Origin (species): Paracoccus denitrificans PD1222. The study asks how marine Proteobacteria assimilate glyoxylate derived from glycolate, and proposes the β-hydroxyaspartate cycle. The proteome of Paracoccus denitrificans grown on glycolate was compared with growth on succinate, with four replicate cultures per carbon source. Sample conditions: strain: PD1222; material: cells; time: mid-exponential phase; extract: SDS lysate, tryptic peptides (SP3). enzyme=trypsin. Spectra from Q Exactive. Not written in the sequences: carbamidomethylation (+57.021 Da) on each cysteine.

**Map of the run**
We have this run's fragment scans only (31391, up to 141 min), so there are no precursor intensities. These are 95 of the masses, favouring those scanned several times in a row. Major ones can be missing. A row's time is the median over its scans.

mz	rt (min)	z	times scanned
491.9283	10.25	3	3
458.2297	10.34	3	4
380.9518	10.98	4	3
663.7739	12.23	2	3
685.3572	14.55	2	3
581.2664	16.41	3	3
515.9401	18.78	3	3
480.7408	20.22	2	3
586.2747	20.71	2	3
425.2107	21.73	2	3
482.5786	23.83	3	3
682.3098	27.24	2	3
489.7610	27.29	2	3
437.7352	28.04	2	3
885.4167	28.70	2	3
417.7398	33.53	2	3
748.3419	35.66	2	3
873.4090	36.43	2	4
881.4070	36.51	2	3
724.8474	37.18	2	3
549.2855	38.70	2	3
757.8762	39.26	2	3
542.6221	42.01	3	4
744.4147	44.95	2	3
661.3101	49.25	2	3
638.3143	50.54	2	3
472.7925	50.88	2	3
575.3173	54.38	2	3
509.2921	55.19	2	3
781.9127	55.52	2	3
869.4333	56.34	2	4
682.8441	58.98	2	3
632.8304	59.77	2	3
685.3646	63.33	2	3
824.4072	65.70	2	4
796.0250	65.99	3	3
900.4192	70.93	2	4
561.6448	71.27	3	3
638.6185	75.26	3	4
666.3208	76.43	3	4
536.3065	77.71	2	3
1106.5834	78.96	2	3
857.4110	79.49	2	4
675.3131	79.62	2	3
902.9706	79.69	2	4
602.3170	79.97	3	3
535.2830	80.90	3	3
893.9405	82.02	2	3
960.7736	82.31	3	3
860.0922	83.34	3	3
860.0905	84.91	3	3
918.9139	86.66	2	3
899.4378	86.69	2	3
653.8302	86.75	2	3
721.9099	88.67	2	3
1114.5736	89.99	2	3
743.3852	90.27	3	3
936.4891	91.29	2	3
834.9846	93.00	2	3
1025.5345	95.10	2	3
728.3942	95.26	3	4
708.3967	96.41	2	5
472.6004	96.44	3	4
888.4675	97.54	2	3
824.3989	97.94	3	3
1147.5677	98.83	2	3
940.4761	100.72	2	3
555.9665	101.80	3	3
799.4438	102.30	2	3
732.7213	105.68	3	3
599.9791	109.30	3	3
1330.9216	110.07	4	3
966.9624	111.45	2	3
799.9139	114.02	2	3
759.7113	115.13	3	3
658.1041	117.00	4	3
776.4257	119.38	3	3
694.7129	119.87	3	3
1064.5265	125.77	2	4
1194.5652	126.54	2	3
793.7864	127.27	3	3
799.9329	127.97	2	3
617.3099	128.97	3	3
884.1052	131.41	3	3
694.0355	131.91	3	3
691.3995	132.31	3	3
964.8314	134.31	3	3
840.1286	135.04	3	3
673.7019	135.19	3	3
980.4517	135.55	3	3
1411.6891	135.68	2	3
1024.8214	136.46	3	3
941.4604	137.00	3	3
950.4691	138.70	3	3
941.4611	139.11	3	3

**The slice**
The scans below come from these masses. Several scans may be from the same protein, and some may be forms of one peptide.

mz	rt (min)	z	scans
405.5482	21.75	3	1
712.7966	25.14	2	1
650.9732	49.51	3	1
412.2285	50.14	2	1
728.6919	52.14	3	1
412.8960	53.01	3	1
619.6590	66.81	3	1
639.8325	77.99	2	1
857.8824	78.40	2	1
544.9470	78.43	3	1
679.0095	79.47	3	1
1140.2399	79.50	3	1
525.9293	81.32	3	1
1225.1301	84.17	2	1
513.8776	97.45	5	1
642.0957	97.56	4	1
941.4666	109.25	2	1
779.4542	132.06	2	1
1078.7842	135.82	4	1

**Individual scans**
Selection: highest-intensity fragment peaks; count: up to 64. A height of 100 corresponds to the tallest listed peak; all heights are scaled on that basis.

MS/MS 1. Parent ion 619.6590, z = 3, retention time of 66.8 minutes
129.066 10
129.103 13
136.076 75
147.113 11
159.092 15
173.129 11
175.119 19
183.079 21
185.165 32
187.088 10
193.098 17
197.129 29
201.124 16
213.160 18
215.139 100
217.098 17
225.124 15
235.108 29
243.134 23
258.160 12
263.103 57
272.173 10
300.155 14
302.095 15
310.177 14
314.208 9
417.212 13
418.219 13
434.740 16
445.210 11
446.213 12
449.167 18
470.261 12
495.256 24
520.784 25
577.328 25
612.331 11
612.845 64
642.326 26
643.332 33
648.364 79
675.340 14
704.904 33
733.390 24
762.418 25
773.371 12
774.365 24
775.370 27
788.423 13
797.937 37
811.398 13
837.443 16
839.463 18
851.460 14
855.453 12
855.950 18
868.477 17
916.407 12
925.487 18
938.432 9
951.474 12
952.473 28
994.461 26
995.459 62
Candidate peptides:
1) FDADLAALTAPAGQSRPR (prob. 0.99)
Protein: Periplasmic binding protein (Pden_1367, A1B1S4)
Peak annotations:
mz,ion
175.12,y1
235.11,a2
258.16,y4(2+)
263.10,b2
272.17,y2
434.74,y8(2+)
449.17,b4
470.26,y9(2+)
520.78,y10(2+)
577.33,y11(2+)
612.85,y12(2+)
648.36,y13(2+)
704.90,y14(2+)
762.42,y15(2+)
797.94,y16(2+)
855.45,y17(2+)
855.95,y17(2+)+i
868.48,y8
Likely co-fragmented peptide: EIGYMFGQYK [z=2] - y1 147.11, b2 243.13, b3 300.16, y2 310.18, y4 495.26, y5 642.33, y6 773.37

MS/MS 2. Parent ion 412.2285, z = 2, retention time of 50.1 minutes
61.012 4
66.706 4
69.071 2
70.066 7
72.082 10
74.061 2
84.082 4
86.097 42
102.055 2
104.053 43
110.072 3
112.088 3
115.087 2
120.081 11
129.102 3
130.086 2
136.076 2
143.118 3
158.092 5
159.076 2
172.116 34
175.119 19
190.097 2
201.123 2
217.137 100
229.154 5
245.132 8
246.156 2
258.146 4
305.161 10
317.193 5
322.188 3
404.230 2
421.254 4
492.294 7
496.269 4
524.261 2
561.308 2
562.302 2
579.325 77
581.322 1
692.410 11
Candidate peptides:
1) MISAVFR (prob. 0.99)
Protein: Vitamin B12-dependent ribonucleotide reductase (Pden_0951, A1B0L8)
Peak annotations:
mz,ion
72.08,imm(V)
86.10,imm(L/I)
104.05,imm(M)
112.09,imm(R-NH3)
120.08,imm(F)
158.09,y1-NH3
159.08,int. SA
175.12,y1
201.12,int. IS
217.14,a2
245.13,b2
258.15,int. SAV
305.16,y2-NH3
322.19,y2
404.23,y3-NH3
421.25,y3
492.29,y4
562.30,y5-NH3
579.33,y5
692.41,y6

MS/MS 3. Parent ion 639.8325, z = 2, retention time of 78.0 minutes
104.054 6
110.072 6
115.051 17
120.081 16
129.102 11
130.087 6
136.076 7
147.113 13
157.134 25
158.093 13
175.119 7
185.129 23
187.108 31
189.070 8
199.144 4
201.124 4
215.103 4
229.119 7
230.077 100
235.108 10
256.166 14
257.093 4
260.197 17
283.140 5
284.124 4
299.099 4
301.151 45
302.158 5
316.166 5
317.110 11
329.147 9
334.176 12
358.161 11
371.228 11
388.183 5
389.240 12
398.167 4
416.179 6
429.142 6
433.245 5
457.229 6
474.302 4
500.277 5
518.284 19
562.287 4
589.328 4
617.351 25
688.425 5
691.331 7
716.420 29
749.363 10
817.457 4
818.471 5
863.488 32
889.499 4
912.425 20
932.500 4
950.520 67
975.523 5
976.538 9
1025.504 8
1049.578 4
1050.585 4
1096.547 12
Candidate peptides:
1) GGDVSFVVEELK (prob. 0.99)
Protein: Vitamin B12-dependent ribonucleotide reductase (Pden_0951, A1B0L8)
Peak annotations:
mz,ion
115.05,b2
120.08,imm(F)
129.10,y1-H2O
130.09,y1-NH3
147.11,y1
187.11,int. VS
199.14,int. VV
201.12,int. VE-CO
215.10,int. DV
229.12,int. VE
230.08,b3
235.11,int. SF
260.20,y2
301.15,a4
316.17,int. VSF-H2O
329.15,b4
334.18,int. VSF
358.16,int. VEE
371.23,y3-H2O
388.18,a5
389.24,y3
398.17,b5-H2O
416.18,b5
433.25,int. VSFV
457.23,int. VVEE
500.28,y4-H2O
518.28,y4
617.35,y5
716.42,y6
863.49,y7
950.52,y8

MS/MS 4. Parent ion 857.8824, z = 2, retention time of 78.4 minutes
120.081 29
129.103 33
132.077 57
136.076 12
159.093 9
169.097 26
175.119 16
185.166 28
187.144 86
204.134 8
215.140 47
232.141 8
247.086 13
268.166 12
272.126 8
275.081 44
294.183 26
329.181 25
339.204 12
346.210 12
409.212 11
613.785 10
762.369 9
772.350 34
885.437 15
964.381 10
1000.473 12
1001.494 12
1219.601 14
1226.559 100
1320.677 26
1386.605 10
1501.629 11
Candidate peptides:
1) TINCPEDISFEDFK (prob. 0.99)
Protein: Vitamin B12-dependent ribonucleotide reductase (Pden_0951, A1B0L8)
Peak annotations:
mz,ion
120.08,imm(F)
129.10,y1-H2O
187.14,a2
215.14,b2
247.09,int. NC-CO
275.08,int. NC
294.18,y2
329.18,b3
409.21,y3
613.79,y10(2+)
772.35,y6
885.44,y7
1000.47,y8
1226.56,y10
1386.61,y11

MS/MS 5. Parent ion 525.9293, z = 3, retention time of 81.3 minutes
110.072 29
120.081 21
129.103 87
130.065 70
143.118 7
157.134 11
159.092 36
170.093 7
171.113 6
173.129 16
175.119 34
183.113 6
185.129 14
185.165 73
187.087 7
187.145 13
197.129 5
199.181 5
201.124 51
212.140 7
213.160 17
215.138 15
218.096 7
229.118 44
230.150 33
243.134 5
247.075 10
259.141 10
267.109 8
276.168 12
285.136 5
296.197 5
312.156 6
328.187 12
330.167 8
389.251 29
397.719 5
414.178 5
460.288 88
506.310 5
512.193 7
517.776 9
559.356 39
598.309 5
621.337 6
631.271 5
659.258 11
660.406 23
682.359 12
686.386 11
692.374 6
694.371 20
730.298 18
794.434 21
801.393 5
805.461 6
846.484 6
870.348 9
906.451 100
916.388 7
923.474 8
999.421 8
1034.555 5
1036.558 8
Candidate peptides:
1) NMEHFAWTVALTR (prob. 0.99)
Protein: Vitamin B12-dependent ribonucleotide reductase (Pden_0951, A1B0L8)
Peak annotations:
mz,ion
110.07,imm(H)
120.08,imm(F)
159.09,imm(W)
175.12,y1
218.10,a2
259.14,y2-NH3
276.17,y2
389.25,y3
414.18,int. EHF
460.29,y4
512.19,b4
559.36,y5
631.27,a5
659.26,b5
660.41,y6
730.30,b6
846.48,y7
999.42,b8-H2O
Likely co-fragmented peptide: VEVTLLEPVAHGWK [z=3] - b2 229.12, b3 328.19, y5 598.31, y7 794.43, y8 923.47, y9 1036.56

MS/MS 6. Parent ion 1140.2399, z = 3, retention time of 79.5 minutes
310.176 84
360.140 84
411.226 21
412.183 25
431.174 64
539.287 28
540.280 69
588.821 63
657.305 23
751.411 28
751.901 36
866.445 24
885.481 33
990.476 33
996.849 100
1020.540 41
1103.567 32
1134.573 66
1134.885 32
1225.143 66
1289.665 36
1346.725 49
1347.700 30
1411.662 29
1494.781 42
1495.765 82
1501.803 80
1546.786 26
Candidate peptides:
1) TEEAPQADKGADVVYLTEPLDRPAALEGATYK (prob. 0.90)
Protein: Vitamin B12-dependent ribonucleotide reductase (Pden_0951, A1B0L8)
Peak annotations:
mz,ion
310.18,y2
360.14,b3
411.23,y3
412.18,int. PQAD
431.17,b4
539.29,y5
540.28,int. PQADK
588.82,y11(2+)
751.41,y14(2+)
866.45,y16(2+)
1020.54,y10
1134.57,prec-NH3(3+)
1225.14,y23(2+)
1411.66,b14
1494.78,y28(2+)
1495.77,b29-H2O(2+)
1501.80,y14
1546.79,b30-NH3(2+)

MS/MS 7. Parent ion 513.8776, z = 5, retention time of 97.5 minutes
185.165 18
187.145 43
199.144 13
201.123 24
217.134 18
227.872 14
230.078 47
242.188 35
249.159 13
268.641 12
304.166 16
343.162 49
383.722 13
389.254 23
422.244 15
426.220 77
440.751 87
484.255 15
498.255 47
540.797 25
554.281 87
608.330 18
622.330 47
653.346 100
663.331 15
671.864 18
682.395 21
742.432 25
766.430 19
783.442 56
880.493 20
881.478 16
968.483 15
Candidate peptides:
1) LKFPGSEHAIYITINDIVQGGHR (prob. 0.90)
Protein: Vitamin B12-dependent ribonucleotide reductase (Pden_0951, A1B0L8)
Peak annotations:
mz,ion
230.08,int. ND
242.19,b2
343.16,int. IND
383.72,y7(2+)
389.25,b3
426.22,y4
484.26,b9(2+)
498.26,y9(2+)
540.80,b10(2+)
554.28,y5
622.33,b11(2+)
653.35,y6
766.43,y7

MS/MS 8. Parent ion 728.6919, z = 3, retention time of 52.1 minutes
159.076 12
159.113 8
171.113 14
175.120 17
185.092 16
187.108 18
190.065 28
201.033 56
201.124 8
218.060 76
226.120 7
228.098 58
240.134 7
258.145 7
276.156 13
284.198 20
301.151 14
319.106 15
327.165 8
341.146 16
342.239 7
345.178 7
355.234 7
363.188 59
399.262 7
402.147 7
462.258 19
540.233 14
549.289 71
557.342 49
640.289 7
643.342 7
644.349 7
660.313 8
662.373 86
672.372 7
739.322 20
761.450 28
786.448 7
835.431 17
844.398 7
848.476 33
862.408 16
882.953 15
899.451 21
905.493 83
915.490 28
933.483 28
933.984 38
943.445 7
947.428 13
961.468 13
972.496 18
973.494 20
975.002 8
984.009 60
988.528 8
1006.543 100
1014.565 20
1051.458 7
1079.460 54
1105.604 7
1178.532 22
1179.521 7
Candidate peptides:
1) GCTTYRPNEVTGSVLSVSEK (prob. 0.99)
Protein: Vitamin B12-dependent ribonucleotide reductase (Pden_0951, A1B0L8)
Peak annotations:
mz,ion
159.08,int. TG
159.11,int. SV-CO
187.11,int. SV
190.07,a2
201.12,int. VT
218.06,b2
258.15,y2-H2O
276.16,y2
319.11,b3
341.15,int. PNE
345.18,y3-H2O
363.19,y3
399.26,int. VLSV
402.15,b4-H2O
462.26,y4
540.23,b9(2+)
549.29,y5
640.29,b11(2+)
662.37,y6
739.32,b6
761.45,y7
848.48,y8
882.95,y16(2+)
905.49,y9
933.48,y17(2+)
933.98,y17(2+)+i
975.00,y18-H2O(2+)
984.01,y18(2+)
988.53,y10-H2O
1006.54,y10
1051.46,a9
1079.46,b9
1105.60,y11
1178.53,b10
Likely co-fragmented peptide: TAQAAVEAAQVELR [z=2] - y1 175.12, b3 301.15, y7 786.45, y8 915.49, y9 1014.57

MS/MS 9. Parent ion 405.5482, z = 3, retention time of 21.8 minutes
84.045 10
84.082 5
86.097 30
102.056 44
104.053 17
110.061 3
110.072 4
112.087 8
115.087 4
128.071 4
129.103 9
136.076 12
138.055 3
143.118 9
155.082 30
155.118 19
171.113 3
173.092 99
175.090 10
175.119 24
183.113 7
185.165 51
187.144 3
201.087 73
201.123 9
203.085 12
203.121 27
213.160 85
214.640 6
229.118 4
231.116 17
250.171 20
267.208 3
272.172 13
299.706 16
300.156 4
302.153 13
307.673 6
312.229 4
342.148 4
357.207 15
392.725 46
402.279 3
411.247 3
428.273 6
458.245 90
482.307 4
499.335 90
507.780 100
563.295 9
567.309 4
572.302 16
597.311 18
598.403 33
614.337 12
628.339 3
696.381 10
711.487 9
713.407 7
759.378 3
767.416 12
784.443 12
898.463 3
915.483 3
Candidate peptides:
1) AEVMAVGERPR (prob. 0.99)
Protein: Vitamin B12-dependent ribonucleotide reductase (Pden_0951, A1B0L8)
Peak annotations:
mz,ion
84.05,imm(E-H2O)
102.06,imm(E)
104.05,imm(M)
112.09,imm(R-NH3)
143.12,int. AV-CO
171.11,int. AV
173.09,a2
175.09,int. MA-CO
175.12,y1
201.09,b2
201.12,int. EV-CO
203.09,int. MA
203.12,int. VM-CO
214.64,y3(2+)
229.12,int. EV
231.12,int. VM
272.17,y2
300.16,b3
302.15,int. VMA
307.67,y5(2+)
357.21,y6(2+)
392.73,y7(2+)
411.25,y3-NH3
428.27,y3
458.25,y8(2+)
507.78,y9(2+)
563.30,y10-H2O(2+)
572.30,y10(2+)
597.31,y5-NH3
614.34,y5
696.38,y6-NH3
713.41,y6
767.42,y7-NH3
784.44,y7
898.46,y8-NH3
915.48,y8
Likely co-fragmented peptide: VLVPVKR [z=2] - b2 213.16, b3 312.23, y4 499.34, y5 598.40, y6 711.49

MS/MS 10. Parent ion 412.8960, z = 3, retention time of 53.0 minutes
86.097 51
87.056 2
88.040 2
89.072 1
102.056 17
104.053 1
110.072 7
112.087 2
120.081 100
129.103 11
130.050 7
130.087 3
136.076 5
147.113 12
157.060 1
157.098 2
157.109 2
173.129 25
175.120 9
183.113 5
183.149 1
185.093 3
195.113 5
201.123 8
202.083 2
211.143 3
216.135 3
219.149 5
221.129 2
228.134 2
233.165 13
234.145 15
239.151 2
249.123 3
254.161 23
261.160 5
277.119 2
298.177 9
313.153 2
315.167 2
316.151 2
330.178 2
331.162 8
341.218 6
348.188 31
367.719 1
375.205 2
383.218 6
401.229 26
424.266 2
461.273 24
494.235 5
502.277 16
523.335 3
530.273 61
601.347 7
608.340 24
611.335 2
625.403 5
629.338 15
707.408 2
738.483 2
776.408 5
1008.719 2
Candidate peptides:
1) RPFEVFINSK (prob. 0.99)
Protein: Vitamin B12-dependent ribonucleotide reductase (Pden_0951, A1B0L8)
Peak annotations:
mz,ion
86.10,imm(L/I)
87.06,imm(N)
102.06,imm(E)
112.09,imm(R-NH3)
120.08,imm(F)
129.10,y1-H2O
130.09,y1-NH3
147.11,y1
202.08,int. NS
216.14,y2-H2O
228.13,int. IN
233.17,int. FI-CO
234.15,y2
249.12,int. FE-CO
254.16,b2
261.16,int. FI
277.12,int. FE
315.17,int. INS
330.18,y3-H2O
331.16,y3-NH3
348.19,y3
375.21,int. FIN
383.22,b3-H2O
401.23,b3
461.27,y4
502.28,b8(2+)
530.27,b4
601.35,a5
608.34,y5
611.34,b5-H2O
629.34,b5
707.41,y6
776.41,b6

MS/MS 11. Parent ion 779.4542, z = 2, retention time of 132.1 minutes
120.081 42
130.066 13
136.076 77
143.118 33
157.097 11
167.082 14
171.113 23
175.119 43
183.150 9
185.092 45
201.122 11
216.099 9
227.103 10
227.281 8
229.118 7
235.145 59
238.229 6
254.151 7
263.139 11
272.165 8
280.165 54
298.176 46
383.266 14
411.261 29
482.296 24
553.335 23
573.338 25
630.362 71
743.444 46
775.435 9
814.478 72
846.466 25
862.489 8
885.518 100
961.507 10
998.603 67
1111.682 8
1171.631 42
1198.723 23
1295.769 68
Candidate peptides:
1) YVPSILAAIGGVIER (prob. 0.99)
Protein: Vitamin B12-dependent ribonucleotide reductase (Pden_0951, A1B0L8)
Peak annotations:
mz,ion
136.08,imm(Y)
143.12,int. IG-CO
157.10,int. GV
167.08,int. PS-H2O
171.11,int. IG
175.12,y1
185.09,int. PS
201.12,int. SI
235.15,a2
263.14,b2
280.17,int. PSI-H2O
298.18,int. PSI
411.26,int. PSIL
482.30,int. PSILA
553.34,int. PSILAA
573.34,y5
630.36,y6
743.44,y7
814.48,y8
885.52,y9
998.60,y10
1111.68,y11
1198.72,y12
1295.77,y13

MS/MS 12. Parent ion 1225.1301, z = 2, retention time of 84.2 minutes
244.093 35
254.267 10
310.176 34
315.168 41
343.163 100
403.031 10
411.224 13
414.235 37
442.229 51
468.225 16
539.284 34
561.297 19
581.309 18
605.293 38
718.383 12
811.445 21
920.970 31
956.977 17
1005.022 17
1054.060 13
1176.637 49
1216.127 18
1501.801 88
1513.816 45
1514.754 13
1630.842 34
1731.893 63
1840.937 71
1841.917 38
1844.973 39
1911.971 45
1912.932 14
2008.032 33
Compared with scan 6, this peptide measures about 969.45 Da lighter. Recurring here: that scan's y2, y3, y5 and y14.
Candidate peptides:
1) GADVVYLTEPLDRPAALEGATYK (prob. 0.99)
Protein: Vitamin B12-dependent ribonucleotide reductase (Pden_0951, A1B0L8)
Peak annotations:
mz,ion
244.09,b3
310.18,y2
315.17,a4
343.16,b4
411.22,y3
414.24,a5
442.23,b5
539.28,y5
605.29,b6
718.38,b7
1054.06,y19(2+)
1176.64,y11
1216.13,prec-H2O(2+)
1501.80,y14
1630.84,y15
1731.89,y16
1844.97,y17
2008.03,y18

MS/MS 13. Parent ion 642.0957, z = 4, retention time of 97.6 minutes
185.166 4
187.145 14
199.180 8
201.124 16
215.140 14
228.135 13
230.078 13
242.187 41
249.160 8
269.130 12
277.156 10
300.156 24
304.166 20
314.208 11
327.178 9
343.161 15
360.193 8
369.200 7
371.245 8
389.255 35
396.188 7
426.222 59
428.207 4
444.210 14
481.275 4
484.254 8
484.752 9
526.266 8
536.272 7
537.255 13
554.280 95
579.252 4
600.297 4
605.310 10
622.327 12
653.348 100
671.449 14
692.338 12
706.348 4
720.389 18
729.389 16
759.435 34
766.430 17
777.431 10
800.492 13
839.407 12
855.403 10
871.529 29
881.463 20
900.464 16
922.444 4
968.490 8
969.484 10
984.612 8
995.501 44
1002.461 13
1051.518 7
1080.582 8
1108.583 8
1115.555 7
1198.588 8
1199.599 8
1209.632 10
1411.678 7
Same neutral mass as scan 7, in a different charge state and at about the same time. Recurring here: that scan's b2, b3, b9(2+), b11(2+), y4, y5, y6 and y7.
Candidate peptides:
1) LKFPGSEHAIYITINDIVQGGHR (prob. 0.99)
Protein: Vitamin B12-dependent ribonucleotide reductase (Pden_0951, A1B0L8)
Peak annotations:
mz,ion
187.15,int. IT-CO
215.14,int. IT
228.14,int. IN
230.08,int. ND
242.19,b2
249.16,int. IY-CO
269.13,y5-NH3(2+)
277.16,int. IY
327.18,y6(2+)
343.16,int. IND
369.20,y3
371.25,b3-H2O
389.26,b3
426.22,y4
444.21,int. TIND
484.25,b9(2+)
484.75,b9(2+)+i
537.26,y5-NH3
554.28,y5
579.25,int. PGSEHA
622.33,b11(2+)
653.35,y6
720.39,b13-H2O(2+)
729.39,b13(2+)
766.43,y7
777.43,b14-NH3(2+)
881.46,y8
900.46,b16(2+)
995.50,y9
1080.58,b10
1108.58,y10
1209.63,y11

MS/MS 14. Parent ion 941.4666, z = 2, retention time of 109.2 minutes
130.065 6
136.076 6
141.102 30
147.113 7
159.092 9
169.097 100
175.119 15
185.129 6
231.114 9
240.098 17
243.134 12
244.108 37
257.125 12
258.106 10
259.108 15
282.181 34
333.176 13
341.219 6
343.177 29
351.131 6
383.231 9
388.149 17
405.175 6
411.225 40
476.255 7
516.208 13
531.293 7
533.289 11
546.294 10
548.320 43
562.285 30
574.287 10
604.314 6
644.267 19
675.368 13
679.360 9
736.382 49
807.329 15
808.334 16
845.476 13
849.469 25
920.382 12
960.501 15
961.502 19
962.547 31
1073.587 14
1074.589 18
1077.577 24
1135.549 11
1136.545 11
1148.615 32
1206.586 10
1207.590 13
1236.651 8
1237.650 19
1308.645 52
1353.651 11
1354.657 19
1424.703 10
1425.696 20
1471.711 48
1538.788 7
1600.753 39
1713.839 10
Candidate peptides:
1) PAIEYCADLLGMPYIR (prob. 0.90)
Protein: NADH-quinone oxidoreductase chain 2 (nqo2, P29914)
Peak annotations:
mz,ion
136.08,imm(Y)
141.10,a2
169.10,b2
175.12,y1
185.13,int. AI
243.13,int. IE
282.18,b3
383.23,a4
411.23,b4
531.29,y4-NH3
546.29,a5
548.32,y4
574.29,b5
679.36,y5
736.38,y6
849.47,y7
920.38,b8
962.55,y8
1077.58,y9
1148.62,y10
1308.65,y11
1471.71,y12
1600.75,y13
1713.84,y14

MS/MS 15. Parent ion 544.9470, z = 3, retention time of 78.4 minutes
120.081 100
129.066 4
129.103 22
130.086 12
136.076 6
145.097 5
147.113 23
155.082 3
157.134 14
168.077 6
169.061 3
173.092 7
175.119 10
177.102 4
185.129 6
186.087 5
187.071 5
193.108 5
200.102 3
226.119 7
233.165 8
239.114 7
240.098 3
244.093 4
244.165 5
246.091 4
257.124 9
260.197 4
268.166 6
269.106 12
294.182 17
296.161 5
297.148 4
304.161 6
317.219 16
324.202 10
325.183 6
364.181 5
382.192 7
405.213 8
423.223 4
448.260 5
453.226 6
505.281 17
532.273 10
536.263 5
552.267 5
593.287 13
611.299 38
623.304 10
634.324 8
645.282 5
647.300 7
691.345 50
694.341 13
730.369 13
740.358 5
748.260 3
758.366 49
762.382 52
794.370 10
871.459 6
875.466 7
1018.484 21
Candidate peptides:
1) HMIATGFLAGEGMGLK (prob. 0.99)
Protein: Vitamin B12-dependent ribonucleotide reductase (Pden_0951, A1B0L8)
Peak annotations:
mz,ion
120.08,imm(F)
129.07,int. AG
129.10,y1-H2O
130.09,y1-NH3
145.10,int. AT-CO
147.11,y1
155.08,int. AT-H2O
157.13,int. IA-CO
169.06,int. GE-H2O
173.09,int. AT
185.13,int. IA
187.07,int. GE
244.09,int. GEG
246.09,int. GMG
260.20,y2
269.11,b2
297.15,b6-H2O(2+)
317.22,y3
364.18,b3-H2O
382.19,b3
448.26,y4
453.23,b4
505.28,y5
536.26,b5-H2O
593.29,b12(2+)
611.30,b6
634.32,y6
691.35,y7
730.37,a7
740.36,b7-H2O
758.37,b7
762.38,y8
875.47,y9

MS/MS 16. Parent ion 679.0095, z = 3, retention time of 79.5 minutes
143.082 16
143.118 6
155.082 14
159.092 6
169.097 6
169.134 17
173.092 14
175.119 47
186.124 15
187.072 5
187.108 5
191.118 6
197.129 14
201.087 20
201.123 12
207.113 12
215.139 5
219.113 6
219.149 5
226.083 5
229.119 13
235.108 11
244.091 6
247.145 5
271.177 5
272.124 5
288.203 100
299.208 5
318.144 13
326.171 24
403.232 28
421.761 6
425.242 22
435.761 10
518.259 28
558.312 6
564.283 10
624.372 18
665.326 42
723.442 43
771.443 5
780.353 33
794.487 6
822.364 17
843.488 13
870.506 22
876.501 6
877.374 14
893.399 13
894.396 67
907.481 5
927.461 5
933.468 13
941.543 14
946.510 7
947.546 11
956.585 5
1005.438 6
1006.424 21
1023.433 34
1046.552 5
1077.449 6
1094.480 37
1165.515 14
Candidate peptides:
1) LGKPVEVFAAENDFDDIR (prob. 0.99)
Protein: Periplasmic binding protein (Pden_1367, A1B1S4)
Peak annotations:
mz,ion
143.08,int. AA
143.12,a2
169.13,int. PV-CO
173.09,int. AE-CO
175.12,y1
186.12,int. GK
191.12,int. FA-CO
197.13,int. PV
201.09,int. AE
201.12,int. VE-CO
219.11,int. FA
219.15,int. VF-CO
226.08,int. EN-H2O
229.12,int. VE
244.09,int. EN
247.15,int. VF
271.18,y2-NH3
272.12,int. AAE
288.20,y2
299.21,b3
326.17,int. PVE
403.23,y3
425.24,int. PVEV
435.76,b8(2+)
518.26,y4
624.37,b6
665.33,y5
723.44,b7
780.35,y6
870.51,b8
877.37,y7-NH3
894.40,y7
941.54,b9
1005.44,y8-H2O
1006.42,y8-NH3
1023.43,y8
1077.45,y9-NH3
1094.48,y9
1165.52,y10

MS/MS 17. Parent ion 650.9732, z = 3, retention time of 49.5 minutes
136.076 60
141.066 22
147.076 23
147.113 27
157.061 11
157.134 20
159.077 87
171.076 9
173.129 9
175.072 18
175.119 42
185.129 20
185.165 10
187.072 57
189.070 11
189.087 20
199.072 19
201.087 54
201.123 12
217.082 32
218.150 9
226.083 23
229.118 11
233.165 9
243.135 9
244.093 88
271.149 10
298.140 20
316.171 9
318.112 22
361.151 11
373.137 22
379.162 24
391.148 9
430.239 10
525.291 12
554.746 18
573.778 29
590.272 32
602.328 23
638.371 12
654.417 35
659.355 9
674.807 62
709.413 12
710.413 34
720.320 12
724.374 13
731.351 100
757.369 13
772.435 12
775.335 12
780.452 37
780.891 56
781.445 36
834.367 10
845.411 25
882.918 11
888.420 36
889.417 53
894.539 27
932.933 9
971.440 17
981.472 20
Candidate peptides:
1) SSSEVISDRDWVCGTPR (prob. 0.99)
Protein: Periplasmic binding protein (Pden_1367, A1B1S4)
Peak annotations:
mz,ion
147.08,a2
157.06,b2-H2O
175.07,b2
175.12,y1
244.09,b3-H2O
373.14,b4-H2O
391.15,b4
430.24,y4
573.78,y9(2+)
590.27,y5
674.81,y11(2+)
731.35,y12(2+)
780.89,y13(2+)
845.41,y14(2+)

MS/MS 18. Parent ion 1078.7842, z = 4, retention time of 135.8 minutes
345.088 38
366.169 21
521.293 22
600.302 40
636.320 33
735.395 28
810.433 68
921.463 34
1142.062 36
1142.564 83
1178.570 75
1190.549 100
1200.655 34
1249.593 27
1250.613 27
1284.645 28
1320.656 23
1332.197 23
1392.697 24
Candidate peptides:
1) DLKGDAPLPDYFVNAQTLAPLDHVAMQAAAQEWVDSSISK (prob. 0.90)
Protein: Vitamin B12-dependent ribonucleotide reductase (Pden_0951, A1B0L8)
Peak annotations:
mz,ion
521.29,y5
600.30,b6
636.32,y6
735.40,y7
810.43,b8
921.46,y8
1142.06,y21(2+)
1142.56,y21(2+)+i
1178.57,y10
1249.59,y11
1284.65,y24(2+)
1320.66,y12

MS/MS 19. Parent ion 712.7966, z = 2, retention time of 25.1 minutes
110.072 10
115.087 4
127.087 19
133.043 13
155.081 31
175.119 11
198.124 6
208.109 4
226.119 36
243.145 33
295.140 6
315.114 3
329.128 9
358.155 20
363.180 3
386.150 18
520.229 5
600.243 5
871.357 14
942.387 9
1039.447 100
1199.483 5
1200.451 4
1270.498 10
Candidate peptides:
1) GPACPACGQYGMR (prob. 0.99)
Protein: Vitamin B12-dependent ribonucleotide reductase (Pden_0951, A1B0L8)
Peak annotations:
mz,ion
127.09,a2
133.04,imm(C(cam))
155.08,b2
175.12,y1
198.12,a3
208.11,b3-H2O
226.12,b3
329.13,int. PAC
358.16,a4
363.18,y3
386.15,b4
520.23,y9(2+)
600.24,y10(2+)
871.36,y7
942.39,y8
1039.45,y9
1199.48,y10
1270.50,y11

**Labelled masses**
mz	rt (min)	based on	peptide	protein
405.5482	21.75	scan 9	AEVMAVGERPR	Vitamin B12-dependent ribonucleotide reductase (A1B0L8)
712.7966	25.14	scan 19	GPACPACGQYGMR	Vitamin B12-dependent ribonucleotide reductase (A1B0L8)
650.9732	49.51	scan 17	SSSEVISDRDWVCGTPR	Periplasmic binding protein (A1B1S4)
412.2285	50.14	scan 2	MISAVFR	Vitamin B12-dependent ribonucleotide reductase (A1B0L8)
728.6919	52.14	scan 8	GCTTYRPNEVTGSVLSVSEK	Vitamin B12-dependent ribonucleotide reductase (A1B0L8)
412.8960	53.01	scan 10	RPFEVFINSK	Vitamin B12-dependent ribonucleotide reductase (A1B0L8)
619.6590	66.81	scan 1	FDADLAALTAPAGQSRPR	Periplasmic binding protein (A1B1S4)
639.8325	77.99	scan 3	GGDVSFVVEELK	Vitamin B12-dependent ribonucleotide reductase (A1B0L8)
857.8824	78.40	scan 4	TINCPEDISFEDFK	Vitamin B12-dependent ribonucleotide reductase (A1B0L8)
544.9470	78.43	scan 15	HMIATGFLAGEGMGLK	Vitamin B12-dependent ribonucleotide reductase (A1B0L8)
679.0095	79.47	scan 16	LGKPVEVFAAENDFDDIR	Periplasmic binding protein (A1B1S4)
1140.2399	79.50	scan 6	TEEAPQADKGADVVYLTEPLDRPAALEGATYK	Vitamin B12-dependent ribonucleotide reductase (A1B0L8)
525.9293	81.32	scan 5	NMEHFAWTVALTR	Vitamin B12-dependent ribonucleotide reductase (A1B0L8)
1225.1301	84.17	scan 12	GADVVYLTEPLDRPAALEGATYK	Vitamin B12-dependent ribonucleotide reductase (A1B0L8)
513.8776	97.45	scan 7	LKFPGSEHAIYITINDIVQGGHR	Vitamin B12-dependent ribonucleotide reductase (A1B0L8)
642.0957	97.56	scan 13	LKFPGSEHAIYITINDIVQGGHR	Vitamin B12-dependent ribonucleotide reductase (A1B0L8)
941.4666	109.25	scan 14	PAIEYCADLLGMPYIR	nqo2
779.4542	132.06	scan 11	YVPSILAAIGGVIER	Vitamin B12-dependent ribonucleotide reductase (A1B0L8)
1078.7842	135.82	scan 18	DLKGDAPLPDYFVNAQTLAPLDHVAMQAAAQEWVDSSISK	Vitamin B12-dependent ribonucleotide reductase (A1B0L8)

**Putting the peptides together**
- Scans 1, 16 and 17: 3 peptides of Periplasmic binding protein (Pden_1367, A1B1S4). These scans cover residues 104-121, 144-161 and 243-259 of its 286 residues.
- Scans 2, 3, 4, 5, 6, 7, 8, 9, 10, 11, 12, 13, 15, 18 and 19: 14 peptides of Vitamin B12-dependent ribonucleotide reductase (Pden_0951, A1B0L8). These scans cover residues 481-534, 547-651, 653-664, 679-709 and 714-737 of its 754 residues.